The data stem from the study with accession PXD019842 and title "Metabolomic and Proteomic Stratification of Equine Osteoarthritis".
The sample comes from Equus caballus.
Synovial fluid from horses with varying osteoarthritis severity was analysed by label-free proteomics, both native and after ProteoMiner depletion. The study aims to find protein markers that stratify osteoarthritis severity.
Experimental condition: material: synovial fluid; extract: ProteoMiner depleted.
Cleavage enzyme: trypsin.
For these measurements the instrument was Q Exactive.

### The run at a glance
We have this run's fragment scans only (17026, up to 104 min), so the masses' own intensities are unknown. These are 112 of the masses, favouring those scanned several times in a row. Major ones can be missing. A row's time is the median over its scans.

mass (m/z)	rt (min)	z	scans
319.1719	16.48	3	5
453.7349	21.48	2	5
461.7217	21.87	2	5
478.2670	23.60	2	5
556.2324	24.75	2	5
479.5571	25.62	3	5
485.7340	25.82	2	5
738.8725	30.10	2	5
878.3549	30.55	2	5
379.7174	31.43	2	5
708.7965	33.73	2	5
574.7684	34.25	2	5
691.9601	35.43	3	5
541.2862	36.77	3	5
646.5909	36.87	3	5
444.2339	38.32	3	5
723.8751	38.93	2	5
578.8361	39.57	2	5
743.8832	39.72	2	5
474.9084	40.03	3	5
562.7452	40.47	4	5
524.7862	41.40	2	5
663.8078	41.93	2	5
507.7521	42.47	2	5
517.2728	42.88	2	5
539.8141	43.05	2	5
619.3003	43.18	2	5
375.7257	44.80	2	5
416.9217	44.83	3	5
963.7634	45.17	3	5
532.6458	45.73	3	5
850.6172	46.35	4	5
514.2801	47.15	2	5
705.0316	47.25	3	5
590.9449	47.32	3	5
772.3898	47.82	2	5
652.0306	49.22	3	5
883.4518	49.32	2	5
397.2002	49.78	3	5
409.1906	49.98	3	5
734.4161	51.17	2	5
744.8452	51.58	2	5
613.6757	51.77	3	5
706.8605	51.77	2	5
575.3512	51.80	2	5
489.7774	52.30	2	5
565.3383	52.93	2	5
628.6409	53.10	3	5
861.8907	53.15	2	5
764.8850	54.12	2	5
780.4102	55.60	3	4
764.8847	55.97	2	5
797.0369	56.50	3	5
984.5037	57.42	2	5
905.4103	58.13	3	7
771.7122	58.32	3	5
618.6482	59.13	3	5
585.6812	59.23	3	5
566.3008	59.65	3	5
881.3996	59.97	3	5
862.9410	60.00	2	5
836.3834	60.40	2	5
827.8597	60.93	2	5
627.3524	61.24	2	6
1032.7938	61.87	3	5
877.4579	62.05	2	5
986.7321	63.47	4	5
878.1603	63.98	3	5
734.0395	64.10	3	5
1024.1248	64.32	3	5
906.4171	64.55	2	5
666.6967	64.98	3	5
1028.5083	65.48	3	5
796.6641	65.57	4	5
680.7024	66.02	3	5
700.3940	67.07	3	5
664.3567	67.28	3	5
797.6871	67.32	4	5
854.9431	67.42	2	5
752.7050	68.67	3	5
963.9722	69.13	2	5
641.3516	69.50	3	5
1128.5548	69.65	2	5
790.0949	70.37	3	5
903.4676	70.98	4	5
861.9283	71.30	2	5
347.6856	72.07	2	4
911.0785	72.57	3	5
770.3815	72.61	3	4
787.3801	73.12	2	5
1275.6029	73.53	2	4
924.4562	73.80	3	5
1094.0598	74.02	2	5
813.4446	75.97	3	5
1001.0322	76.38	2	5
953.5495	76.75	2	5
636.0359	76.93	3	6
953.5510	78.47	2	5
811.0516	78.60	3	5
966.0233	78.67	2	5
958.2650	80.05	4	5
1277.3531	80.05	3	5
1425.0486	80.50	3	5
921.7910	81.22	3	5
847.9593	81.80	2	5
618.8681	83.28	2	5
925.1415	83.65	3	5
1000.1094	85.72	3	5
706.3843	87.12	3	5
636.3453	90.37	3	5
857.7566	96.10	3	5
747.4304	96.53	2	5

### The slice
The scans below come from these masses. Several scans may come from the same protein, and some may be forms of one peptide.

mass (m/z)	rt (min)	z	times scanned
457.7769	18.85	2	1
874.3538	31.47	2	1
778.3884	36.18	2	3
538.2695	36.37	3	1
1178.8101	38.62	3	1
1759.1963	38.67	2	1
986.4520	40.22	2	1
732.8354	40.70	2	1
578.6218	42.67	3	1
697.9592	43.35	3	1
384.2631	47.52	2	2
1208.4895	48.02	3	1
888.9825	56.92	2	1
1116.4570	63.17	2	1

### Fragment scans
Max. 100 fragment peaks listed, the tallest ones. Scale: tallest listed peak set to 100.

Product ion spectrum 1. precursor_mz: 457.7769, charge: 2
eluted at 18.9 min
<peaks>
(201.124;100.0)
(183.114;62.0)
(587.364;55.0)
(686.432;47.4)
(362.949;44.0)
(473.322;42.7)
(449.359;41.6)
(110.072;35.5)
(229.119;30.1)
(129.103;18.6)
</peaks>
Identified fragments: 473.322: y4 | 587.364: y5 +N | 686.432: y6 +V | 229.119: b2 +EV | 129.103: y1-H2O | 201.124: a2
Candidate: EVVNAVRK
Assignment confidence: fairly high

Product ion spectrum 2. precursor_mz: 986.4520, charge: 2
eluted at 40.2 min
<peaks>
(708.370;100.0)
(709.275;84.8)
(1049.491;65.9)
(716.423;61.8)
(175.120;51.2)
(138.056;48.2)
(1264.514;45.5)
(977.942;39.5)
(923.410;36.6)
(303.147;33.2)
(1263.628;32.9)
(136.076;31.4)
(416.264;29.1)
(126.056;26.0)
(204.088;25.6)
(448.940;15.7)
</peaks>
Identified fragments: 175.120: y1 +R | 416.264: y3 +IQ | 708.370: y5 +YE | 1049.491: y8 +PED | 1263.628: y10 +TI | 709.275: b5 | 923.410: b7 +TI | 303.147: b2-NH3 | 977.942: precursor-NH3(2+) | 136.076: Imm-Y
Candidate: YRC(cam)NDTIPEDYEIQR
Assignment confidence: fairly high

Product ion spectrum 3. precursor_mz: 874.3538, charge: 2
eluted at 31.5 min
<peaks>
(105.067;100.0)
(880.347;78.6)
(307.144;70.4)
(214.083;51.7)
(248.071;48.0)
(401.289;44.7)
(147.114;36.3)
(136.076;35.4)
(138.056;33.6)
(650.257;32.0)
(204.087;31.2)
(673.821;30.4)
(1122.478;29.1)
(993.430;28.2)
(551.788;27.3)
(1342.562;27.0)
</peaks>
Identified fragments: 147.114: y1 +K | 307.144: y2 +C(cam) | 650.257: y5 +NND | 880.347: y7 +TE | 993.430: y8 +L | 1122.478: y9 +E | 1342.562: y11 +GY | 248.071: b2 +SC(cam) | 136.076: Imm-Y
Candidate: SC(cam)GTGYELTENNDC(cam)K
Assignment confidence: high

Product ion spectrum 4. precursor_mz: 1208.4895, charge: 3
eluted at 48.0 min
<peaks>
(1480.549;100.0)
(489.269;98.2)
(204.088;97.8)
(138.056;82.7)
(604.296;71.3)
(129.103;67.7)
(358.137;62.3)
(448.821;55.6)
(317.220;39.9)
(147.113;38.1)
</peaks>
Identified fragments: 147.113: y1 +K | 317.220: y3 +GI | 489.269: y5 +GD | 604.296: y6 +D | 1480.549: y14 | 358.137: b3 +QDN | 129.103: y1-H2O
Candidate: QDNC(cam)LLTPNSGQEDADNDGVGDQC(cam)DDDADGDGIK
Assignment confidence: low

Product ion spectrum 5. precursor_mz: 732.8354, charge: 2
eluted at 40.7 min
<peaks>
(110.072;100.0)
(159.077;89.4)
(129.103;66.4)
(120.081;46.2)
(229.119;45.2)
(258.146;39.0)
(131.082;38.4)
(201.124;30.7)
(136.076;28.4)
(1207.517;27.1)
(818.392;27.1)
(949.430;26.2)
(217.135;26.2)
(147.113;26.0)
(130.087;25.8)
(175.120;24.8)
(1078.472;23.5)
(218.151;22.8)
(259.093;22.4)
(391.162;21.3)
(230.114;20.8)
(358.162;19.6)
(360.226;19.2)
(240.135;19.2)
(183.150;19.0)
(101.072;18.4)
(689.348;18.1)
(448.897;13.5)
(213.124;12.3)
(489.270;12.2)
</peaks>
Identified fragments: 147.113: y1 +K | 218.151: y2 +A | 360.226: y4 +AA | 489.270: y5 +E | 689.348: y7 +AE | 818.392: y8 +E | 949.430: y9 +M | 1078.472: y10 +E | 1207.517: y11 +E | 159.077: b2 +SA | 258.146: b3 +V | 129.103: y1-H2O | 130.087: y1-NH3 | 201.124: y2-NH3 | 240.135: b3-H2O | 131.082: a2 | 229.119: internal VE | 259.093: internal EE | 358.162: internal VEE
Candidate: SAVEEMEAEEAAAK
Assignment confidence: high

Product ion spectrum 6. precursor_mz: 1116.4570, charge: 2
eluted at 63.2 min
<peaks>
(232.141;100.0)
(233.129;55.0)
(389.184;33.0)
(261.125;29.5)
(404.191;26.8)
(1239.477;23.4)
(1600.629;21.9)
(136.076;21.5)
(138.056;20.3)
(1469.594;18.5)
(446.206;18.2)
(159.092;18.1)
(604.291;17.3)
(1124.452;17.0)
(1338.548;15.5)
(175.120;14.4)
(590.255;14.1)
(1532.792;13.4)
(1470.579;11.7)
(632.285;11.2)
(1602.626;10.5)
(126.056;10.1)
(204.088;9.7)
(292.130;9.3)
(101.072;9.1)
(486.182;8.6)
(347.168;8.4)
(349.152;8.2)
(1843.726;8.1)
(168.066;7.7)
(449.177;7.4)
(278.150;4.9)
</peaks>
Identified fragments: -
Candidate: not identified

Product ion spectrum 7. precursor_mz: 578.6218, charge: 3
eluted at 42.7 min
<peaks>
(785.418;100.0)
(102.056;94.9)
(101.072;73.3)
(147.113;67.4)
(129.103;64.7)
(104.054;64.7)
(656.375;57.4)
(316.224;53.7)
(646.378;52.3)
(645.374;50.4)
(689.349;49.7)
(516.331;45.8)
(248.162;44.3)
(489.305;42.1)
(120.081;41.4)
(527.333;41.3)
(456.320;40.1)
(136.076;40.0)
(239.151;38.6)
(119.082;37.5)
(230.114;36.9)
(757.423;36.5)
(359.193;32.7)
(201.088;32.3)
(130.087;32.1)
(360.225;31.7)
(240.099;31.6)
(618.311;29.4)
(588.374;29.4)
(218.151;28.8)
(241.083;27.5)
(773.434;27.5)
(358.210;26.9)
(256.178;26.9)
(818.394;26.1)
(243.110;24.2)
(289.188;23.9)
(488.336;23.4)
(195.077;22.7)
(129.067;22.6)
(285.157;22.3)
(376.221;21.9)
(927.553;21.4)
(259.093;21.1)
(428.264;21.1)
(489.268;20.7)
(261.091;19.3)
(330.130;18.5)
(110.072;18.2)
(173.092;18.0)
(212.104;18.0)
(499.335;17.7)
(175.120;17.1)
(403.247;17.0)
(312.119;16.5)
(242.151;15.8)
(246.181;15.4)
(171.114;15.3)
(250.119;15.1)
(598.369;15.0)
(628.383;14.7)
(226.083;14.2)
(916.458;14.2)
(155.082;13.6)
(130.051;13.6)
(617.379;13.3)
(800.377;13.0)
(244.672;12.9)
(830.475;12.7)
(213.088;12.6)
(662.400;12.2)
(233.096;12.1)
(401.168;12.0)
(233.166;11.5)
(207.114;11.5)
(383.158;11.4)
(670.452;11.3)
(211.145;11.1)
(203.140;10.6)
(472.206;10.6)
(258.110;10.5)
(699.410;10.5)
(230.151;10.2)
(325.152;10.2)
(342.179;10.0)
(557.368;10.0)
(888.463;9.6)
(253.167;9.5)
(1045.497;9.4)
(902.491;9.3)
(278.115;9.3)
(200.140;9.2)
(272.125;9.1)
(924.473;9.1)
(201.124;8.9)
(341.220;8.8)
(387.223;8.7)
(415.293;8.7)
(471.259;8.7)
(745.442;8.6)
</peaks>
Against scan 5, this peptide measures about 269.19 Da heavier. The peaks in common include that scan's y1, y2, y4, y5, y7 and y8. Shifted by that mass: scan 5's b2 to 428.264 (b4 here), b3 to 527.333 (b5 here).
Identified fragments: 147.113: y1 +K | 218.151: y2 +A | 289.188: y3 +A | 360.225: y4 +A | 489.268: y5 +E | 618.311: y6 +E | 689.349: y7 +A | 818.394: y8 +E | 428.264: b4 | 527.333: b5 +V | 656.375: b6 +E | 785.418: b7 +E | 916.458: b8 +M | 1045.497: b9 +E | 129.103: y1-H2O | 130.087: y1-NH3 | 200.140: y2-H2O | 201.124: y2-NH3 | 471.259: y5-H2O | 800.377: y8-H2O | 253.167: b2-NH3 | 499.335: a5 | 628.383: a6 | 757.423: a7 | 888.463: a8 | 272.125: internal EAA | 312.119: internal EAE-H2O | 330.130: internal EAE | 401.168: internal AEEA | 102.056: Imm-E | 104.054: Imm-M
Candidate: LRSAVEEMEAEEAAAK
Assignment confidence: high

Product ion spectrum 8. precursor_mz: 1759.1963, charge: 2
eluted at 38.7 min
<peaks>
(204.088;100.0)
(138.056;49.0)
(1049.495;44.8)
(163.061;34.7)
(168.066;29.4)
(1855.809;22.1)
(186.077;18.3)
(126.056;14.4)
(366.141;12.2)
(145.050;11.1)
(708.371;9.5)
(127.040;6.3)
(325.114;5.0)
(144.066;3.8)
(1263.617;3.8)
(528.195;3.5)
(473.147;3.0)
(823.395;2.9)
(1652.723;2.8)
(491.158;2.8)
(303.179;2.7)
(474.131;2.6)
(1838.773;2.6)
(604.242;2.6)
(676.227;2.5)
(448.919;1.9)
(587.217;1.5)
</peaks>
Identified fragments: 303.179: y2 +QR | 708.371: y5 +YEI | 823.395: y6 +D | 1049.495: y8 +PE | 1263.617: y10 +TI | 491.158: b4 | 604.242: b5 +I | 473.147: b4-H2O | 474.131: b4-NH3 | 587.217: b5-NH3 | 138.056: oxonium HexNAc fragment | 144.066: oxonium HexNAc fragment | 168.066: oxonium HexNAc-2H2O | 186.077: oxonium HexNAc-H2O | 204.088: oxonium HexNAc | 366.141: oxonium HexHexNAc | 528.195: oxonium Hex2HexNAc | 1652.723: Y0 | 1855.809: Y1
Candidate: C(cam)NDTIPEDYEIQR with an N-glycan of about 1865 Da, composition not settled
Assignment confidence: fairly high

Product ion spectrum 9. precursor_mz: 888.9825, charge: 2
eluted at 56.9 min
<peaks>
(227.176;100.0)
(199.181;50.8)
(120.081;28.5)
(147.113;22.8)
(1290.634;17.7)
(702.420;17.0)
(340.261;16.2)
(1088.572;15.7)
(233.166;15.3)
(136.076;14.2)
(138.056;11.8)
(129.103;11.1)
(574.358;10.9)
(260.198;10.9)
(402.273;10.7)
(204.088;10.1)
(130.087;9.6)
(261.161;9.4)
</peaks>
Identified fragments: 147.113: y1 +K | 260.198: y2 +I | 402.273: y4 +AA | 702.420: y8 | 1088.572: y12 | 1290.634: y14 +SD | 227.176: b2 +LL | 340.261: b3 +L | 574.358: b5 +FS | 129.103: y1-H2O | 130.087: y1-NH3 | 199.181: a2 | 233.166: internal LF-CO | 261.161: internal LF | 120.081: Imm-F
Candidate: LLLFSDGNSQGATAAAIK
Assignment confidence: high

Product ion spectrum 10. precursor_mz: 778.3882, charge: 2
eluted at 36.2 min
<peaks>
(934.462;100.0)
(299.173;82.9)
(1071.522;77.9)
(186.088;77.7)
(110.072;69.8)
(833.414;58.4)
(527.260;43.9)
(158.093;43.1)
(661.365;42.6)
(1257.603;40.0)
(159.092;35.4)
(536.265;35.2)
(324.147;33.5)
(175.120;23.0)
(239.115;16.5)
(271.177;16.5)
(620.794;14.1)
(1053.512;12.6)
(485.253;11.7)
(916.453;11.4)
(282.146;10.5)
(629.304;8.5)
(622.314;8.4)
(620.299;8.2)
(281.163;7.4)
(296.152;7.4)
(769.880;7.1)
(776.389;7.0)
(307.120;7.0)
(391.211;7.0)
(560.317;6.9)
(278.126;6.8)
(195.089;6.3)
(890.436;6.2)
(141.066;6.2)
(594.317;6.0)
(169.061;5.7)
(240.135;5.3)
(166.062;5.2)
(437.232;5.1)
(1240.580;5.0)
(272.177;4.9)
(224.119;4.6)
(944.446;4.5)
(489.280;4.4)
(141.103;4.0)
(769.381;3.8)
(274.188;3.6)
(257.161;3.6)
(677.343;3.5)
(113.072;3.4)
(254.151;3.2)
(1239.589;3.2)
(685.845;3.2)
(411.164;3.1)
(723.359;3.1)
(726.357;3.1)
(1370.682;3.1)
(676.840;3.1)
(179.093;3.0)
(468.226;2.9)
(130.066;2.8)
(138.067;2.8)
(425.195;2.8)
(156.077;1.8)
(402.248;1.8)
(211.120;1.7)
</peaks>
Identified fragments: 175.120: y1 +R | 274.188: y2 +V | 402.248: y3 +Q | 489.280: y4 +S | 560.317: y5 +A | 661.365: y6 +T | 776.389: y7 +D | 833.414: y8 +G | 934.462: y9 +T | 1071.522: y10 +H | 536.265: y10(2+) | 1257.603: y11 +W | 629.304: y11(2+) | 1370.682: y12 +L | 685.845: y12(2+) | 186.088: b2 +NA | 299.173: b3 +L | 485.253: b4 +W | 622.314: b5 +H | 723.359: b6 +T | 257.161: y2-NH3 | 916.453: y9-H2O | 1053.512: y10-H2O | 527.260: y10-H2O(2+) | 1239.589: y11-H2O | 1240.580: y11-NH3 | 620.299: y11-H2O(2+) | 620.794: y11-NH3(2+) | 676.840: y12-H2O(2+) | 169.061: b2-NH3 | 281.163: b3-H2O | 282.146: b3-NH3 | 468.226: b4-NH3 | 158.093: a2 | 271.177: a3 | 594.317: a5 | 769.381: precursor-H2O(2+) | 769.880: precursor-NH3(2+) | 211.120: internal HT-CO | 239.115: internal HT | 296.152: internal WH-CO | 324.147: internal WH | 411.164: internal HTGD | 425.195: internal WHT | 437.232: internal LWH | 110.072: Imm-H | 159.092: Imm-W | 677.343: y12-H2O(2+) iso1
Candidate: NALWHTGDTASQVR
Assignment confidence: high

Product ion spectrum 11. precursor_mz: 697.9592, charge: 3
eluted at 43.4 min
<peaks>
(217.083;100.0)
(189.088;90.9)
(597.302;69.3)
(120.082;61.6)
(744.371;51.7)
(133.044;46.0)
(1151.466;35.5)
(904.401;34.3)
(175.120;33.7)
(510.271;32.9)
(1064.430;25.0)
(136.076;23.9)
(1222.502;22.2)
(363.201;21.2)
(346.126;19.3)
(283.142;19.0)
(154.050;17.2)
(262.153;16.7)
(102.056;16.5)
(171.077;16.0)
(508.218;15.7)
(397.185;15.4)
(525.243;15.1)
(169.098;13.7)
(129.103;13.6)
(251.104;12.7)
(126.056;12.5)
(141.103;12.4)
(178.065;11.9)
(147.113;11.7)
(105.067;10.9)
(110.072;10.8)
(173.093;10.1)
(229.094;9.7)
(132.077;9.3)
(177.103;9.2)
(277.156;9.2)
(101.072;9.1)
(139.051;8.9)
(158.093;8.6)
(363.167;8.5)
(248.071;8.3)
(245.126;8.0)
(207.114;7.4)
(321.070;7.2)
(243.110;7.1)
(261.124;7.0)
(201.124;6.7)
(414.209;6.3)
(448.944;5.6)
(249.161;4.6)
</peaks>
Identified fragments: 175.120: y1 +R | 262.153: y2 +S | 363.201: y3 +T | 510.271: y4 +F | 597.302: y5 +S | 744.371: y6 +F | 904.401: y7 +C(cam) | 1064.430: y8 +C(cam) | 1151.466: y9 +S | 1222.502: y10 +A | 217.083: b2 +SE | 346.126: b3 +E | 158.093: y1-NH3 | 245.126: y2-NH3 | 189.088: a2 | 141.103: internal PA-CO | 169.098: internal PA | 229.094: internal NN | 243.110: internal NQ | 248.071: internal SC(cam) | 283.142: internal PAN | 321.070: internal C(cam)C(cam) | 397.185: internal PANN | 525.243: internal PANNQ | 101.072: Imm-Q | 102.056: Imm-E | 120.082: Imm-F | 133.044: Imm-C(cam)
Candidate: SEEPANNQASC(cam)C(cam)FSFTSR
Assignment confidence: high

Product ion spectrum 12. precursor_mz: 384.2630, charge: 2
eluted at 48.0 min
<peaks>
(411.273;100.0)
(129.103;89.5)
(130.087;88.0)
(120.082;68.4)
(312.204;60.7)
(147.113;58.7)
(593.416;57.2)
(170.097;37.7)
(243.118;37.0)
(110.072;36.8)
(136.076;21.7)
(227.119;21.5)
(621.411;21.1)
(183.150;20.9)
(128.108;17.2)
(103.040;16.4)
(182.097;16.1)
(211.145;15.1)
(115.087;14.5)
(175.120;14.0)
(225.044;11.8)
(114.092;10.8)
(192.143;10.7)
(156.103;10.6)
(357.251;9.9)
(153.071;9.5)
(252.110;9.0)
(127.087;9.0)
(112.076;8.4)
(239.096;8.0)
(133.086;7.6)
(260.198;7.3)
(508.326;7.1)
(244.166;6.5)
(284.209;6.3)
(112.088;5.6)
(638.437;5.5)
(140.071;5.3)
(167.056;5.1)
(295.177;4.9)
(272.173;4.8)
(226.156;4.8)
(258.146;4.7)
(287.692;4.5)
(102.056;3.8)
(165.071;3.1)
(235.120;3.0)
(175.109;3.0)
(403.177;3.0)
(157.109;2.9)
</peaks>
Identified fragments: 147.113: y1 +K | 260.198: y2 +I | 357.251: y3 +P | 226.156: b2 +KP | 411.273: b4 +KG | 508.326: b5 +P | 621.411: b6 +I | 129.103: y1-H2O | 130.087: y1-NH3 | 593.416: a6
Candidate: KPKGPIK
Assignment confidence: medium

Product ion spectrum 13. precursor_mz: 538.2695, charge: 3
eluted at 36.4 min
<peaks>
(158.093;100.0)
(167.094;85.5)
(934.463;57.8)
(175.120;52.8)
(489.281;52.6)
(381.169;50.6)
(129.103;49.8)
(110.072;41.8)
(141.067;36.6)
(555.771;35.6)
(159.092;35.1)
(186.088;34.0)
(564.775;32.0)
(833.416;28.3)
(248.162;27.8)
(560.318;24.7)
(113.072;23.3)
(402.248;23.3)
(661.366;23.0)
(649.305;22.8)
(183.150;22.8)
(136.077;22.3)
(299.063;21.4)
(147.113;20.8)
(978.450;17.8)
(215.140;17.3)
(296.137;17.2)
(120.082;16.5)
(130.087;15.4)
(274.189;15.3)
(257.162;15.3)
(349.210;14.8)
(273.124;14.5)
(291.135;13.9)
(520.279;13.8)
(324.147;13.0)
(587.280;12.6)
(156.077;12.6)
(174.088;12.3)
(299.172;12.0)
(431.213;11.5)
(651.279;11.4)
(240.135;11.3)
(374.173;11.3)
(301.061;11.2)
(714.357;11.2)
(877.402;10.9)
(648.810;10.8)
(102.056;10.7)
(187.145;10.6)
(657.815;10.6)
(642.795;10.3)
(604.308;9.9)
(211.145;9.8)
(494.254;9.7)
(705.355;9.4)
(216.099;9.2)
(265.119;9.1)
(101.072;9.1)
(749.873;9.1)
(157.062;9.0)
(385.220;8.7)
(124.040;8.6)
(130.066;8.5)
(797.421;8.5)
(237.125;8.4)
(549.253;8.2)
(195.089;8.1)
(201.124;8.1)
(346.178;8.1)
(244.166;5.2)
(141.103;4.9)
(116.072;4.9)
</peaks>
Compared with scan 10, this peptide measures about 57.02 Da heavier. Shared peaks include scan 10's y1, y2, y3, y4, y5, y6, y8 and y9. Shifted by that mass, divided by the ion's charge: scan 10's y10(2+) to 564.775, y11(2+) to 657.815, y12(2+) to 714.357.
Identified fragments: 175.120: y1 +R | 274.189: y2 +V | 402.248: y3 +Q | 489.281: y4 +S | 560.318: y5 +A | 661.366: y6 +T | 833.416: y8 +GD | 934.463: y9 +T | 564.775: y10(2+) +H(cam) | 657.815: y11(2+) +W | 714.357: y12(2+) +L | 749.873: y13(2+) +A | 186.088: b2 +NA | 299.172: b3 +L | 257.162: y2-NH3 | 385.220: y3-NH3 | 555.771: y10-H2O(2+) | 648.810: y11-H2O(2+) | 649.305: y11-NH3(2+) | 705.355: y12-H2O(2+) | 158.093: a2 | 216.099: internal SQ | 296.137: internal H(cam)T | 381.169: internal WH(cam) | 494.254: internal LWH(cam) | 101.072: Imm-Q | 110.072: Imm-H | 159.092: Imm-W
Candidate: NALWH(cam)TGDTASQVR
Assignment confidence: fairly high

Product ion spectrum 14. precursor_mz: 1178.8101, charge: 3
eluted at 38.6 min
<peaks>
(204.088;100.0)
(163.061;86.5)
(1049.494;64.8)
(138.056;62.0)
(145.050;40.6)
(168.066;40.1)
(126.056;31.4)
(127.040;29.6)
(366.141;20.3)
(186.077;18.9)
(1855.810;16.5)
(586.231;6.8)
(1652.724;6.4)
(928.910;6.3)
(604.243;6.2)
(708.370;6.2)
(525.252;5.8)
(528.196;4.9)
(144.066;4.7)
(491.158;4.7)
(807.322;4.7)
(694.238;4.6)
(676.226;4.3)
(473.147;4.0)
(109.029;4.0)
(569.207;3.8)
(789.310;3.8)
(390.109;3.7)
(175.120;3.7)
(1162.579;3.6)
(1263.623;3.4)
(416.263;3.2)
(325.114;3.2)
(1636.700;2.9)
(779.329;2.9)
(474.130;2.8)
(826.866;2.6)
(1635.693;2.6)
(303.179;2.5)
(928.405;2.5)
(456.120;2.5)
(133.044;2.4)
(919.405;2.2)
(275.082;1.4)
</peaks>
Identified fragments: 175.120: y1 +R | 303.179: y2 +Q | 416.263: y3 +I | 708.370: y5 +YE | 1049.494: y8 +PED | 525.252: y8(2+) | 1162.579: y9 +I | 1263.623: y10 +T | 275.082: b2 +C(cam)N | 390.109: b3 +D | 491.158: b4 +T | 604.243: b5 +I | 473.147: b4-H2O | 474.130: b4-NH3 | 586.231: b5-H2O | 133.044: a1 | 138.056: oxonium HexNAc fragment | 144.066: oxonium HexNAc fragment | 168.066: oxonium HexNAc-2H2O | 186.077: oxonium HexNAc-H2O | 204.088: oxonium HexNAc | 366.141: oxonium HexHexNAc | 528.196: oxonium Hex2HexNAc | 826.866: Y0(2+) | 928.405: Y1(2+) | 1652.724: Y0 | 1855.810: Y1
Candidate: C(cam)NDTIPEDYEIQR with an N-glycan of about 1882 Da, composition not settled
Assignment confidence: fairly high

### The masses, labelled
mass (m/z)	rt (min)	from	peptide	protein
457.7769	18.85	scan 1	EVVNAVRK	COL6A3
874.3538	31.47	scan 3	SC(cam)GTGYELTENNDC(cam)K	FBLN1
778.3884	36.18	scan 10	NALWHTGDTASQVR	COMP
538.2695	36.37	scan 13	NALWH(cam)TGDTASQVR	COMP
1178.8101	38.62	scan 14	C(cam)NDTIPEDYEIQR plus an N-glycan near 1882 Da; its composition is open	COMP
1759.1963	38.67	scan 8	C(cam)NDTIPEDYEIQR carrying about 1865 Da of N-glycan of unsettled composition	COMP
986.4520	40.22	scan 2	YRC(cam)NDTIPEDYEIQR	COMP
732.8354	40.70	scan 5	SAVEEMEAEEAAAK	DKK3
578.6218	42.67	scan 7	LRSAVEEMEAEEAAAK	DKK3
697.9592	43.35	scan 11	SEEPANNQASC(cam)C(cam)FSFTSR	C-C motif chemokine (F6RLX6)
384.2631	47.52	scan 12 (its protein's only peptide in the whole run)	KPKGPIK (uncertain)	TTN, if the peptide is right (rests on one peptide)
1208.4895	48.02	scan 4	QDNC(cam)LLTPNSGQEDADNDGVGDQC(cam)DDDADGDGIK (uncertain)	THBS3, if the peptide is right
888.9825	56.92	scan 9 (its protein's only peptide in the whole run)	LLLFSDGNSQGATAAAIK	COL6A1 (rests on one peptide)
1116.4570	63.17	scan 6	unlabelled	-

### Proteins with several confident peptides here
- Scans 2, 8, 10, 13 and 14: 3 peptides of Cartilage oligomeric matrix protein (COMP, F6U3D3). These scans cover residues 656-669 and 743-757 of its 761 residues.
- Scans 5 and 7: 2 peptides of Dickkopf-related protein 3 (DKK3, F6WE78). These scans cover residues 183-198 of its 467 residues.